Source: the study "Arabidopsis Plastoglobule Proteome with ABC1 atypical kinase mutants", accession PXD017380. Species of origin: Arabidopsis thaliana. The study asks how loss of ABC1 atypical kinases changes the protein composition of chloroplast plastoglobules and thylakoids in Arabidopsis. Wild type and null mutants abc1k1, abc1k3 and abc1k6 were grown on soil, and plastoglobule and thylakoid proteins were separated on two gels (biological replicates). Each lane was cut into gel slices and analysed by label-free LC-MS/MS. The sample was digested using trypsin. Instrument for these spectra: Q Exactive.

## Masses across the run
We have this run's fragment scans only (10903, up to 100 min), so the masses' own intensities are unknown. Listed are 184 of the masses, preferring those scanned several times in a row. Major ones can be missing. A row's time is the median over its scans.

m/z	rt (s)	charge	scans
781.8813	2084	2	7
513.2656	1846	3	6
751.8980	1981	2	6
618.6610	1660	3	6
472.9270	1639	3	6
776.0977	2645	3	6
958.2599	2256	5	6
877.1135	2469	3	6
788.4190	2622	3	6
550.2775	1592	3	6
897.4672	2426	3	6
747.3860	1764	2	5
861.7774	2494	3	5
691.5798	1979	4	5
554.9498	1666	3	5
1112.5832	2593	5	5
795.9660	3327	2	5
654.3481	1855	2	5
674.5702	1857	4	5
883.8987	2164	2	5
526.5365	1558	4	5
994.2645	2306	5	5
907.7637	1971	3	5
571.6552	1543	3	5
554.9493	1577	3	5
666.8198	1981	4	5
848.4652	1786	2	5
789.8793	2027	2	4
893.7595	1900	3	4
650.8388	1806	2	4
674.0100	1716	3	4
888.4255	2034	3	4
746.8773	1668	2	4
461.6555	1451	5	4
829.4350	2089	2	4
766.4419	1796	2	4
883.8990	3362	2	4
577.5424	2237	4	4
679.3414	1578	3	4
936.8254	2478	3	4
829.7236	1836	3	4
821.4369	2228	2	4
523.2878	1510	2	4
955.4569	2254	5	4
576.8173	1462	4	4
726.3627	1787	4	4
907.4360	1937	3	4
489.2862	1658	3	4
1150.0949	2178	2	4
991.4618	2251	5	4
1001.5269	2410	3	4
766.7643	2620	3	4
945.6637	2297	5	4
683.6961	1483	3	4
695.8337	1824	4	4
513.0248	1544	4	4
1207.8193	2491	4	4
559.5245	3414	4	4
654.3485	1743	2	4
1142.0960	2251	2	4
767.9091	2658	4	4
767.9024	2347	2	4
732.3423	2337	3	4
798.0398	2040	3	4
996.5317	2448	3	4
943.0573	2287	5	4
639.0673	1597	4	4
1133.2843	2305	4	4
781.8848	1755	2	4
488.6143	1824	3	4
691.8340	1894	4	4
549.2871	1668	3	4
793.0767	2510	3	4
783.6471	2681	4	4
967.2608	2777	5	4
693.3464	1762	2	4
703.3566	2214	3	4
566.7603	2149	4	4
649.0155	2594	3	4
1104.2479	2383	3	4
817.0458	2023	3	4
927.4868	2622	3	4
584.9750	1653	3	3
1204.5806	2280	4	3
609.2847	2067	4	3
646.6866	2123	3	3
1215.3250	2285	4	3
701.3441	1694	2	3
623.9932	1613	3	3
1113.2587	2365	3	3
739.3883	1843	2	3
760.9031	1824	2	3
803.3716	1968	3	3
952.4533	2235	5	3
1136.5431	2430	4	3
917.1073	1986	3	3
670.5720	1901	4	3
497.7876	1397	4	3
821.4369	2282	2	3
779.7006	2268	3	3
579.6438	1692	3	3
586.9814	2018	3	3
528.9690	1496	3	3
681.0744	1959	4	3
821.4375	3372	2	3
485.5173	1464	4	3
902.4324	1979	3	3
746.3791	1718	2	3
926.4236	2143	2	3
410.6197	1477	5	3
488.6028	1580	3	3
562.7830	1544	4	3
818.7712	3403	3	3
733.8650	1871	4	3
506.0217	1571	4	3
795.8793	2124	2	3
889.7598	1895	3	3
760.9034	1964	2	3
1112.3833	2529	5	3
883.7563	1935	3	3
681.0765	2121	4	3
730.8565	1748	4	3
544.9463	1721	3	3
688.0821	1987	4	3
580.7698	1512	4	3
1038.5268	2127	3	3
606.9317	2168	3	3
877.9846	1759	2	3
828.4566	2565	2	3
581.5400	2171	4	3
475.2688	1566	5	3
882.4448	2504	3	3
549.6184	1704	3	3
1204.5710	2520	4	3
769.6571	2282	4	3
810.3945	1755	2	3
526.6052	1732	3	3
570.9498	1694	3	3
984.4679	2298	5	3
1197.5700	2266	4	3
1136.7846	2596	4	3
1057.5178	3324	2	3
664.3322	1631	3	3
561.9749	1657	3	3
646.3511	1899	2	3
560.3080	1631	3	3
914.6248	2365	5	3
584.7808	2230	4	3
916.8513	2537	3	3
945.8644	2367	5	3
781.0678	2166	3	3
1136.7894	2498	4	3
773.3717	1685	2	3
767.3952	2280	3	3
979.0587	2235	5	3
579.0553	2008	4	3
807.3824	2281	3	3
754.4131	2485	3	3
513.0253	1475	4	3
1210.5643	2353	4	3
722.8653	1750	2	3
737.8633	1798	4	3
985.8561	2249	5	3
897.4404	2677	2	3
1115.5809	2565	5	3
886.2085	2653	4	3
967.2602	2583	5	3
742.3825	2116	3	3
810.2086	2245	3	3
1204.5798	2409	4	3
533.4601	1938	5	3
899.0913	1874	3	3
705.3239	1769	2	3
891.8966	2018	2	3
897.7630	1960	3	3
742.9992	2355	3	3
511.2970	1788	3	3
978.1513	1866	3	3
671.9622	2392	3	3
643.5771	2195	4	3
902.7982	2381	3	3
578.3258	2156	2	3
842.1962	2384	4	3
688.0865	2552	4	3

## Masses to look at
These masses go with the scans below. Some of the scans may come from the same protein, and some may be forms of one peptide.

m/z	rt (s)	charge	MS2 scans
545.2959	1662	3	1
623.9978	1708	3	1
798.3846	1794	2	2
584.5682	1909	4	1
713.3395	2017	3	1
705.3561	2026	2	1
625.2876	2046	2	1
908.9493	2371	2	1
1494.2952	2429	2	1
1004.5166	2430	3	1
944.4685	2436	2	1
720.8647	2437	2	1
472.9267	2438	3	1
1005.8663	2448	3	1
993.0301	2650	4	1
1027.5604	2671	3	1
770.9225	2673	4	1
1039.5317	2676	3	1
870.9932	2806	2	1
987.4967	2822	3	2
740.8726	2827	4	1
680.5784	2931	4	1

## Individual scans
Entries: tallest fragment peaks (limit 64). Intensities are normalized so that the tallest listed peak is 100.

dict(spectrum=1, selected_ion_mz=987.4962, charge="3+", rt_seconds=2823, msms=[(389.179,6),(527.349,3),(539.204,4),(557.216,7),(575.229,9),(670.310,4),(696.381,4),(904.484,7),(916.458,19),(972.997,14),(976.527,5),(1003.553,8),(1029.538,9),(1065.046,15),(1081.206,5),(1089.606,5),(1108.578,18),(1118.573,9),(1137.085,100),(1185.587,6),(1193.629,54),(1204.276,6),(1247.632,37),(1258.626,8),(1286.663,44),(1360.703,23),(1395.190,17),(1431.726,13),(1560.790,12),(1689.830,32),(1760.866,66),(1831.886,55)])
Shortlist:
* ATDTGEIGSALLAAEEAIEDVEETERLK, confident, 99%
Protein: Probable plastid-lipid-associated protein 2, chloroplastic (PAP2, O49629)
Ion assignments: 1137.09 y21 2+, 1760.87 y15, 1831.89 y16, 1193.63 y22 2+, 1286.66 y24 2+, 1247.63 y10, 1689.83 y14, 1360.70 y11, 916.46 y16 2+, 1108.58 y20 2+, 1065.05 y19 2+, 973.00 y17 2+, 1431.73 y12, 1560.79 y13, 1118.57 y9, 575.23 b6, 1029.54 y18 2+, 1003.55 y8, 557.22 b6-H2O, 904.48 y7, 670.31 b7-H2O

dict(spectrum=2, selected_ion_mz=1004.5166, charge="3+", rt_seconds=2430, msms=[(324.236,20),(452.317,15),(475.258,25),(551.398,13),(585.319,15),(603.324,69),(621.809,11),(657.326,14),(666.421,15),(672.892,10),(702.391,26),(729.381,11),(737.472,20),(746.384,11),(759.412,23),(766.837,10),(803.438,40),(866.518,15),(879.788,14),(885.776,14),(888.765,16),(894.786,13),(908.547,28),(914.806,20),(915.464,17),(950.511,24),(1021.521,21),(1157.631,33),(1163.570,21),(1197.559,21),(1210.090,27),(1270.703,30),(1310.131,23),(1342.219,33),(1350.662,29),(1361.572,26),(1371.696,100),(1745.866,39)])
Shortlist:
* GIVPLIKVDEISQTIDSDNFTVQNSVR with an aluminium ion in place of three protons (+23.958 Da) (unlocalised), tentative, 40%
Protein: Probable plastid-lipid-associated protein 2, chloroplastic (PAP2, O49629), if the peptide is right
Ion assignments: 1371.70 y24 2+, 603.32 y5, 803.44 y7, 1270.70 b12-H2O, 1210.09 y21 2+, 702.39 y6, 475.26 y4, 950.51 y8, 759.41 b14 2+, 585.32 y5-H2O, 551.40 internal PLIKV

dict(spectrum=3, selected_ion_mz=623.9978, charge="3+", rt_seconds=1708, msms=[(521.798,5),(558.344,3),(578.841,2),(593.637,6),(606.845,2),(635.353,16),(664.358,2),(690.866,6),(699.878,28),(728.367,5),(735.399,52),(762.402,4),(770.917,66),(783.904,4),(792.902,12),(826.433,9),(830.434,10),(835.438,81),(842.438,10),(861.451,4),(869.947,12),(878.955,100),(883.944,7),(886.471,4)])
Shortlist:
* LSEAAENLREQAAVNVR, confident, 99%
Protein: Uncharacterized protein (At1g06510, A0A654E7L6)
Ion assignments: 878.96 y16 2+, 835.44 y15 2+, 770.92 y14 2+, 735.40 y13 2+, 699.88 y12 2+, 635.35 y11 2+, 869.95 y16-H2O 2+, 826.43 y15-H2O 2+, 690.87 y12-H2O 2+, 521.80 y9 2+, 762.40 y14-NH3 2+, 886.47 y8, 558.34 y5

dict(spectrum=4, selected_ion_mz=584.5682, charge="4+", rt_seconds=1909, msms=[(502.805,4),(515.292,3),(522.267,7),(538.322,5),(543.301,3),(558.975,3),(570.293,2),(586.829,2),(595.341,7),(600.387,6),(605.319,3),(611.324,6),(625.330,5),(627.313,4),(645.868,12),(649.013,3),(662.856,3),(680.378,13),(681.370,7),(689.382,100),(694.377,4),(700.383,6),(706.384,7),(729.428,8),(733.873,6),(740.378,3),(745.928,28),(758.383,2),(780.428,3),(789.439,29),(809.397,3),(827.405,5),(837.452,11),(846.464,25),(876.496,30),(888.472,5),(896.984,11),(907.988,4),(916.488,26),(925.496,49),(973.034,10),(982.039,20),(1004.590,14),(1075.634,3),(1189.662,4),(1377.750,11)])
Shortlist:
* FAGPLGTNSISTNAKFEIRSPK, confident, 99%
Protein: Probable plastid-lipid-associated protein 2, chloroplastic (PAP2, O49629)
Ion assignments: 689.38 y12 2+, 925.50 y17 2+, 876.50 y7, 789.44 y14 2+, 745.93 y13 2+, 916.49 y17-H2O 2+, 846.46 y15 2+, 982.04 y18 2+, 1004.59 y8, 680.38 y12-H2O 2+, 645.87 y11 2+, 1377.75 y12, 896.98 y16 2+, 837.45 y15-H2O 2+, 973.03 y18-H2O 2+, 729.43 y6, 706.38 y20 3+, 595.34 y10 2+, 600.39 y5, 827.41 b9-H2O, 538.32 y9 2+, 888.47 y16-NH3 2+, 1189.66 y10, 502.81 y8 2+, 1075.63 y9, 740.38 b8-H2O, 780.43 y14-H2O 2+, 543.30 b6, 758.38 b8, 570.29 internal PLGTNS, 586.83 y10-NH3 2+

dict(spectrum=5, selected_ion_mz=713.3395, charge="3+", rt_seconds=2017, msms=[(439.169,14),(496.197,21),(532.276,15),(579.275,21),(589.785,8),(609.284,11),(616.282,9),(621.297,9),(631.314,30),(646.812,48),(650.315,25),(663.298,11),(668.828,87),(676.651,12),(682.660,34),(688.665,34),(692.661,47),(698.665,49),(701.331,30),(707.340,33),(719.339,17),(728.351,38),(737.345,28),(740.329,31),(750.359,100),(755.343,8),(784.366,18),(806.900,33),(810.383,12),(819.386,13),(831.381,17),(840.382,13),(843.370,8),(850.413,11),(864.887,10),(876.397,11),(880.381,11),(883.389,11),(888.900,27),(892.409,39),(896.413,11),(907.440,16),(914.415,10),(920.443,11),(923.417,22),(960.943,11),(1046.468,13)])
Shortlist:
* SLVDSLYGTDRGLSASSETR, carrying an aluminium ion in place of three protons (+23.958 Da) at an undetermined site, fairly confident, 90%
Protein: Probable plastid-lipid-associated protein 2, chloroplastic (PAP2, O49629)
Ion assignments: 750.36 y14 2+, 668.83 y13 2+, 806.90 y15 2+, 707.34 precursor-H2O 3+, 701.33 b13 2+, 631.31 y12-H2O 2+, 737.35 y7, 650.32 y6, 923.42 b18-NH3 2+, 579.28 y5, 719.34 y7-H2O, 907.44 y9, 532.28 y10 2+, 439.17 b4, 850.41 y8, 960.94 y18-NH3 2+, 616.28 b11 2+, 589.79 y11 2+

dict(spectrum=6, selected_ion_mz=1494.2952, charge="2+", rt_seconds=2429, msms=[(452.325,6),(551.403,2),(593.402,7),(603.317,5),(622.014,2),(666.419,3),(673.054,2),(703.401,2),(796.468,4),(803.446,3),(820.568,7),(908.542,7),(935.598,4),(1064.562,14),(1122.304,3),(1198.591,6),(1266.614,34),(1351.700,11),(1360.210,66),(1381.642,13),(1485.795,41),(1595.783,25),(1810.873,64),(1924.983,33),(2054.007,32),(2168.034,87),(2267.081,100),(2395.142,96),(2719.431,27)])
Shortlist:
* GIVPLIKVDEISQTIDSDNFTVQNSVR, fairly confident, 90%
Protein: Probable plastid-lipid-associated protein 2, chloroplastic (PAP2, O49629)
Ion assignments: 2267.08 y20, 2395.14 y21, 2168.03 y19, 1810.87 y16, 1485.80 precursor-NH3 2+, 1266.61 y11, 1595.78 y14, 1064.56 y9, 1381.64 y12, 593.40 b6, 820.57 b8, 452.33 internal PLIK, 603.32 y5, 935.60 b9, 803.45 y7, 666.42 internal PLIKVD

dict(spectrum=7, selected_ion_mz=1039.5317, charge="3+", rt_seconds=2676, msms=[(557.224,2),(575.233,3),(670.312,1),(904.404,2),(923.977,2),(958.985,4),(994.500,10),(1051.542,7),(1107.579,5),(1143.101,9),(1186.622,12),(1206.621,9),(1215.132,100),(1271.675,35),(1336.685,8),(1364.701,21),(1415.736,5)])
Relative to scan 1, the neutral mass is about 156.11 Da heavier. The peaks in common include that scan's b6. Moved by the same mass, divided by the ion's charge: scan 1's y16 2+ to 994.50 (y17 2+ here), y18 2+ to 1107.58 (y19 2+ here), y19 2+ to 1143.10 (y20 2+ here), y20 2+ to 1186.62 (y21 2+ here), y21 2+ to 1215.13 (y22 2+ here).
Shortlist:
* ATDTGEIGSALLAAEEAIEDVEETERLKR, fairly confident, 90%
Protein: Probable plastid-lipid-associated protein 2, chloroplastic (PAP2, O49629)
Ion assignments: 1215.13 y22 2+, 1271.68 y23 2+, 1364.70 y25 2+, 1186.62 y21 2+, 994.50 y17 2+, 1206.62 y22-NH3 2+, 1143.10 y20 2+, 1107.58 y19 2+, 958.99 y16 2+, 575.23 b6, 557.22 b6-H2O, 670.31 b7-H2O

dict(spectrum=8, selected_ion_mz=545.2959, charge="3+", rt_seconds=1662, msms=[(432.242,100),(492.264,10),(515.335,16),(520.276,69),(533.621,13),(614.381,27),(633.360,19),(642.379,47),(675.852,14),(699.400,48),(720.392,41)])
Shortlist:
* RFAGPLGTNSISTNAK, fairly confident, 90%
Protein: Probable plastid-lipid-associated protein 2, chloroplastic (PAP2, O49629)
Ion assignments: 432.24 b4, 520.28 y5, 699.40 b7, 642.38 b6, 720.39 y7, 614.38 a6, 633.36 y6, 492.26 b10-H2O 2+

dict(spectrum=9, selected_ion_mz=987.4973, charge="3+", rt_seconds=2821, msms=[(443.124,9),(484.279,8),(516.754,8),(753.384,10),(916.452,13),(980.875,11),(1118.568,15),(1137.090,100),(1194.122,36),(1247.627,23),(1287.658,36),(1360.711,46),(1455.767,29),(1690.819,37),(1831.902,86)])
Same precursor as scan 1 and at about the same time. The peaks in common include that scan's y9, y10, y11, y16, y16 2+ and y21 2+.
Shortlist:
* ATDTGEIGSALLAAEEAIEDVEETERLK, tentative, 60%
Protein: Probable plastid-lipid-associated protein 2, chloroplastic (PAP2, O49629), if the peptide is right
Ion assignments: 1137.09 y21 2+, 1831.90 y16, 1360.71 y11, 1247.63 y10, 1118.57 y9, 916.45 y16 2+

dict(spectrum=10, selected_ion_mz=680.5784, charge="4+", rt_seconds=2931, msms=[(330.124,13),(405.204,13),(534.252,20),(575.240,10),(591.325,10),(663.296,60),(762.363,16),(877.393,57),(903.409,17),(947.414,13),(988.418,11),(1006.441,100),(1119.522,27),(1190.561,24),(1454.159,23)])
Relative to scan 1, this peptide measures about 241.18 Da lighter. Shared peaks include that scan's b6. Moved by the same mass: that scan's y7 to 663.30 (y5 here), y8 to 762.36 (y6 here), y9 to 877.39 (y7 here), y10 to 1006.44 (y8 here), y11 to 1119.52 (y9 here).
Shortlist:
* ATDTGEIGSALLAAEEAIEDVEETER, fairly confident, 90%
Protein: Probable plastid-lipid-associated protein 2, chloroplastic (PAP2, O49629)
Ion assignments: 1006.44 y8, 663.30 y5, 877.39 y7, 1119.52 y9, 1190.56 y10, 534.25 y4, 903.41 b10, 762.36 y6, 405.20 y3, 988.42 y8-H2O, 575.24 b6

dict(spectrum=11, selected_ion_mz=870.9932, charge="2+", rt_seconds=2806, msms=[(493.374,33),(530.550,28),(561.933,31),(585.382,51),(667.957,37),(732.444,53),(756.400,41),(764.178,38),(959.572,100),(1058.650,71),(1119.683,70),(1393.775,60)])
Shortlist:
* LAYTSFVNLFPLLSR, fairly confident, 90%
Protein: Probable plastid-lipid-associated protein 2, chloroplastic (PAP2, O49629)
Ion assignments: 959.57 y8, 1058.65 y9, 1393.78 y12, 732.44 y6, 585.38 y5

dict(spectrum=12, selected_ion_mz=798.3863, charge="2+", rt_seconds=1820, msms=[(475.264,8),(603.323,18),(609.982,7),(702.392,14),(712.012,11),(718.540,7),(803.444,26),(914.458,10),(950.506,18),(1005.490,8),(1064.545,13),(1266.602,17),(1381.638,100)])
Against scan 6, the neutral mass is about 1391.82 Da lighter. Recurring here: that scan's y5, y7, y9, y11 and y12.
Shortlist:
* TIDSDNFTVQNSVR, confident, 99%
Protein: Probable plastid-lipid-associated protein 2, chloroplastic (PAP2, O49629)
Ion assignments: 1381.64 y12, 803.44 y7, 603.32 y5, 950.51 y8, 1266.60 y11, 702.39 y6, 1064.55 y9, 475.26 y4

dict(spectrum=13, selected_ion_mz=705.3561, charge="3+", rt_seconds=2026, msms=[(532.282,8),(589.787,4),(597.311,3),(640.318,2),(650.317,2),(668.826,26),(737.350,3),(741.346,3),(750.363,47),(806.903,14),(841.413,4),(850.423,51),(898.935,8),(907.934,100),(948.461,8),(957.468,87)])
Relative to scan 5, this peptide measures about 23.95 Da lighter. Recurring here: that scan's y6, y7, y8, y10 2+, y11 2+, y13 2+, y14 2+ and y15 2+.
Shortlist:
* SLVDSLYGTDRGLSASSETR, confident, 99%
Protein: Probable plastid-lipid-associated protein 2, chloroplastic (PAP2, O49629)
Ion assignments: 907.93 y17 2+, 957.47 y18 2+, 850.42 y8, 750.36 y14 2+, 668.83 y13 2+, 806.90 y15 2+, 948.46 y18-H2O 2+, 532.28 y10 2+, 898.94 y17-H2O 2+, 841.41 y16-H2O 2+, 589.79 y11 2+, 741.35 y14-H2O 2+, 737.35 y7, 650.32 y6, 640.32 y12 2+

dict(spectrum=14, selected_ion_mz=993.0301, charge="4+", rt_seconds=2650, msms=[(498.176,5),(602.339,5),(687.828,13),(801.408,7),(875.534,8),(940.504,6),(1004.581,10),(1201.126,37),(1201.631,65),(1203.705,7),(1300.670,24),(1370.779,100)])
Shortlist:
* GLSASSETRAEIGDLITQLESKNPTPAPTEALFLLNGK, tentative, 60%
Protein: Probable plastid-lipid-associated protein 2, chloroplastic (PAP2, O49629), if the peptide is right
Ion assignments: 1370.78 y13, 1201.63 b23 2+ isotope, 1201.13 b23 2+, 687.83 b14 2+, 1004.58 y9, 875.53 y8, 940.50 y18-H2O 2+

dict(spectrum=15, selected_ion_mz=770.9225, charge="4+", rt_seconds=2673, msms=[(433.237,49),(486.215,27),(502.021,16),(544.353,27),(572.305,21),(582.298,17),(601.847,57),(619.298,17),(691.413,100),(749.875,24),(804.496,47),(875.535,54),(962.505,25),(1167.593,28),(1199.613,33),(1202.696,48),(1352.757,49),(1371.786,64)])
Shortlist:
* AEIGDLITQLESKNPTPAPTEALFLLNGK, tentative, 60%
Protein: Probable plastid-lipid-associated protein 2, chloroplastic (PAP2, O49629), if the peptide is right
Ion assignments: 691.41 y6, 601.85 y11 2+, 875.54 y8, 1352.76 y13-H2O, 1202.70 y11, 804.50 y7, 486.22 b5, 544.35 y5

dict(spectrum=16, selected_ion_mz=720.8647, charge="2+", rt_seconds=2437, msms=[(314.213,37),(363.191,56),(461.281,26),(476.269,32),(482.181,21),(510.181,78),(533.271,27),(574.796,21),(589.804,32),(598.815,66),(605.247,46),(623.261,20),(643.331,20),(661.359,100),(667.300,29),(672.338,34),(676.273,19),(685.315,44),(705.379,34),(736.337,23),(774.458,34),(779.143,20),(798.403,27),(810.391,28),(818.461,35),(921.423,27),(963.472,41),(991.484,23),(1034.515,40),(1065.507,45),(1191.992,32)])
Shortlist:
* AEIGDLITQLESK plus an aluminium ion in place of three protons (+23.958 Da), site not determined, tentative, 40%
Protein: Probable plastid-lipid-associated protein 2, chloroplastic (PAP2, O49629), if the peptide is right
Ion assignments: 510.18 b5, 363.19 y3, 605.25 b6-H2O, 818.46 y7, 705.38 y6, 476.27 y4, 736.34 b7, 482.18 a5, 623.26 b6

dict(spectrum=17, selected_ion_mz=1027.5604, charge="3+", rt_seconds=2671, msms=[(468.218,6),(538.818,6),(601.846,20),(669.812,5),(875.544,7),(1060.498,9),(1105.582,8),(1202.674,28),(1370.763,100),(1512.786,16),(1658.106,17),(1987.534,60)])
Shortlist:
* AEIGDLITQLESKNPTPAPTEALFLLNGK, tentative, 60%
Protein: Probable plastid-lipid-associated protein 2, chloroplastic (PAP2, O49629), if the peptide is right
Ion assignments: 1370.76 y13, 1202.67 y11, 601.85 y11 2+, 1512.79 b14

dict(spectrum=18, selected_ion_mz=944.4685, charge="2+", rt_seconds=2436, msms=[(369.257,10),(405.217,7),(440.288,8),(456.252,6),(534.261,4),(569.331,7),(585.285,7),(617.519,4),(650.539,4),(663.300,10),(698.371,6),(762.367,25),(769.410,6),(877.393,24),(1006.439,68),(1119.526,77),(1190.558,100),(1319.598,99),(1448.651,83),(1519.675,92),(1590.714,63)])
Compared with scan 10, the neutral mass is about 831.36 Da lighter. Shared peaks include scan 10's y4, y5, y6, y7, y8, y9 and y10.
Shortlist:
* ALLAAEEAIEDVEETER, confident, 99%
Protein: Probable plastid-lipid-associated protein 2, chloroplastic (PAP2, O49629)
Ion assignments: 1190.56 y10, 1319.60 y11, 1519.68 y13, 1448.65 y12, 1119.53 y9, 1006.44 y8, 1590.71 y14, 762.37 y6, 877.39 y7, 663.30 y5, 369.26 b4, 440.29 b5, 405.22 y3, 569.33 b6, 698.37 b7, 769.41 b8, 534.26 y4

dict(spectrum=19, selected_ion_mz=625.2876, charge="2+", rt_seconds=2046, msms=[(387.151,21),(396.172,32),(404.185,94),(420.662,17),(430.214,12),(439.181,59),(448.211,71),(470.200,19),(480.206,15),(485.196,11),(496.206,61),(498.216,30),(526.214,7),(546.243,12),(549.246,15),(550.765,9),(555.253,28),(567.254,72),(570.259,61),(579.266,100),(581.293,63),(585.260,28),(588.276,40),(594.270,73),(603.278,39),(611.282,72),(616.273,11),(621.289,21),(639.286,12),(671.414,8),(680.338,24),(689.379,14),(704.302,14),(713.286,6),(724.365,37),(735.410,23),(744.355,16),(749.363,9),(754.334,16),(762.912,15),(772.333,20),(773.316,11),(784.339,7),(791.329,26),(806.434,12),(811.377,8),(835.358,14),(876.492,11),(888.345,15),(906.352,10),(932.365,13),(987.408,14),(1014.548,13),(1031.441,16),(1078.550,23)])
Shortlist:
* SLVDSLYGTDR plus an aluminium ion in place of three protons (+23.958 Da), site not determined, tentative, 40%
Protein: Probable plastid-lipid-associated protein 2, chloroplastic (PAP2, O49629), if the peptide is right
Ion assignments: 611.28 y5, 448.21 y4, 439.18 b4, 724.37 y6, 498.22 a5, 621.29 b6-H2O, 1031.44 y9-H2O, 932.37 y8-H2O, 639.29 b6, 616.27 precursor-H2O 2+, 784.34 b7-H2O, 526.21 b5

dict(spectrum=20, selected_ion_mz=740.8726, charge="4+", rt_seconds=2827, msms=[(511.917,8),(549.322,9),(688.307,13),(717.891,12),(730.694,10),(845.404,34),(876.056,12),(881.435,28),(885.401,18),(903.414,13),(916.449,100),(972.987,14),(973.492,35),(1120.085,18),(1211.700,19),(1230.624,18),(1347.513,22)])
Shortlist:
* ATDTGEIGSALLAAEEAIEDVEETERLK, tentative, 60%
Protein: Probable plastid-lipid-associated protein 2, chloroplastic (PAP2, O49629), if the peptide is right
Ion assignments: 916.45 y16 2+, 845.40 y14 2+, 885.40 b10-H2O, 972.99 y17 2+, 688.31 b7, 903.41 b10

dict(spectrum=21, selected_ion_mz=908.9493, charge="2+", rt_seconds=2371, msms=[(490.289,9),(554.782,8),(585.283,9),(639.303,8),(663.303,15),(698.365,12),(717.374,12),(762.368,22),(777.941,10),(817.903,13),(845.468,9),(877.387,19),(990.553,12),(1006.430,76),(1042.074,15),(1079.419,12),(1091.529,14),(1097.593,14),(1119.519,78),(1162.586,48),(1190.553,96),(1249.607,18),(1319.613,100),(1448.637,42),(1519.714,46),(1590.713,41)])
Compared with scan 18, this peptide measures about 71.04 Da lighter. Recurring here: that scan's y6, y7, y8, y9, y10, y11, y12 and y14. Shifted by that mass: that scan's b8 to 698.37 (b7 here).
Shortlist:
* LLAAEEAIEDVEETER, confident, 99%
Protein: Probable plastid-lipid-associated protein 2, chloroplastic (PAP2, O49629)
Ion assignments: 1319.61 y11, 1190.55 y10, 1119.52 y9, 1006.43 y8, 1448.64 y12, 1590.71 y14, 762.37 y6, 877.39 y7, 663.30 y5, 698.37 b7

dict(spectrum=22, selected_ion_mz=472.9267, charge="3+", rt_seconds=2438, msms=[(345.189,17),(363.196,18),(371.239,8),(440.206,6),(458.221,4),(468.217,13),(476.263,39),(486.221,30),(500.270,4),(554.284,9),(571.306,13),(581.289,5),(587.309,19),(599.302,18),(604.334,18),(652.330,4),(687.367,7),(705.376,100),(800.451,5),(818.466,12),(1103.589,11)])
Shortlist:
* AEIGDLITQLESK, confident, 99%
Protein: Probable plastid-lipid-associated protein 2, chloroplastic (PAP2, O49629)
Ion assignments: 705.38 y6, 476.26 y4, 486.22 b5, 587.31 y5-NH3, 604.33 y5, 599.30 b6, 468.22 b5-H2O, 571.31 a6, 818.47 y7, 1103.59 y10, 687.37 y6-H2O, 581.29 b6-H2O, 800.45 y7-H2O, 458.22 a5

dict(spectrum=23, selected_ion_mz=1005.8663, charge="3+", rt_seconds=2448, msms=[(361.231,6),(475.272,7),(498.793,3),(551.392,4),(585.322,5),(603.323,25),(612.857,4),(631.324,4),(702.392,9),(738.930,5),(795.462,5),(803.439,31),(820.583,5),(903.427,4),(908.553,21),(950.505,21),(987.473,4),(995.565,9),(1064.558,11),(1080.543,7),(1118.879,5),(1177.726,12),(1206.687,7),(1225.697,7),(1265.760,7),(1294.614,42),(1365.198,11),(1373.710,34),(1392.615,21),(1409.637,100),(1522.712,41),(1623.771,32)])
Shortlist:
* GIVPLIKVDEISQTIDS[Formyl]DNFTVQNSVR, tentative, 40%
Protein: Probable plastid-lipid-associated protein 2, chloroplastic (PAP2, O49629), if the peptide is right
Ion assignments: 1409.64 y12, 1294.61 y11, 1522.71 y13, 1373.71 y24 2+, 1623.77 y14, 803.44 y7, 603.32 y5, 950.51 y8, 1392.62 y12-NH3, 1177.73 b11, 1064.56 y9, 1365.20 y24-NH3 2+, 702.39 y6, 475.27 y4, 795.46 b15-NH3 2+, 585.32 y5-H2O, 820.58 b8, 738.93 b14-NH3 2+, 551.39 internal PLIKV

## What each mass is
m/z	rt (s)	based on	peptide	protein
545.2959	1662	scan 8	RFAGPLGTNSISTNAK	PAP2
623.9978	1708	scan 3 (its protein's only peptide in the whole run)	LSEAAENLREQAAVNVR	Uncharacterized protein (A0A654E7L6) (rests on one peptide)
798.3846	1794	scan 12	TIDSDNFTVQNSVR	PAP2
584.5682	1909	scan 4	FAGPLGTNSISTNAKFEIRSPK	PAP2
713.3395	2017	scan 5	SLVDSLYGTDRGLSASSETR with an aluminium ion in place of three protons (+23.958 Da); the site is not settled	PAP2
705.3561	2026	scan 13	SLVDSLYGTDRGLSASSETR	PAP2
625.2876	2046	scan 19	SLVDSLYGTDR with an aluminium ion in place of three protons (+23.958 Da) (unlocalised) (only a guess)	PAP2, if the peptide is right
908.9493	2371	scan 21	LLAAEEAIEDVEETER	PAP2
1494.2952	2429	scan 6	GIVPLIKVDEISQTIDSDNFTVQNSVR	PAP2
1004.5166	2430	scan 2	GIVPLIKVDEISQTIDSDNFTVQNSVR, carrying an aluminium ion in place of three protons (+23.958 Da) at an undetermined site (only a guess)	PAP2, if the peptide is right
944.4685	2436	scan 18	ALLAAEEAIEDVEETER	PAP2
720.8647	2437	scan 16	AEIGDLITQLESK with an aluminium ion in place of three protons (+23.958 Da); the site is not settled (only a guess)	PAP2, if the peptide is right
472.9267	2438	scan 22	AEIGDLITQLESK	PAP2
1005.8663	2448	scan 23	GIVPLIKVDEISQTIDS[Formyl]DNFTVQNSVR (only a guess)	PAP2, if the peptide is right
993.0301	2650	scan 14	GLSASSETRAEIGDLITQLESKNPTPAPTEALFLLNGK (uncertain)	PAP2, if the peptide is right
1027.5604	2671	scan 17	AEIGDLITQLESKNPTPAPTEALFLLNGK (uncertain)	PAP2, if the peptide is right
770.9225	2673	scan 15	AEIGDLITQLESKNPTPAPTEALFLLNGK (uncertain)	PAP2, if the peptide is right
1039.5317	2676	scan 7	ATDTGEIGSALLAAEEAIEDVEETERLKR	PAP2
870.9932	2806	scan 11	LAYTSFVNLFPLLSR	PAP2
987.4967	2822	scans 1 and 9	ATDTGEIGSALLAAEEAIEDVEETERLK	PAP2
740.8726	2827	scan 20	ATDTGEIGSALLAAEEAIEDVEETERLK (uncertain)	PAP2, if the peptide is right
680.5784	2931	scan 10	ATDTGEIGSALLAAEEAIEDVEETER	PAP2

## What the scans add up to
- Scans 1, 4, 5, 6, 7, 8, 10, 11, 12, 13, 18, 21 and 22: 12 peptides of Probable plastid-lipid-associated protein 2, chloroplastic (PAP2, O49629). These scans cover residues 60-121 and 140-203 of its 310 residues. Scans 2, 9, 14, 15, 16, 17, 19, 20 and 23 may belong here too.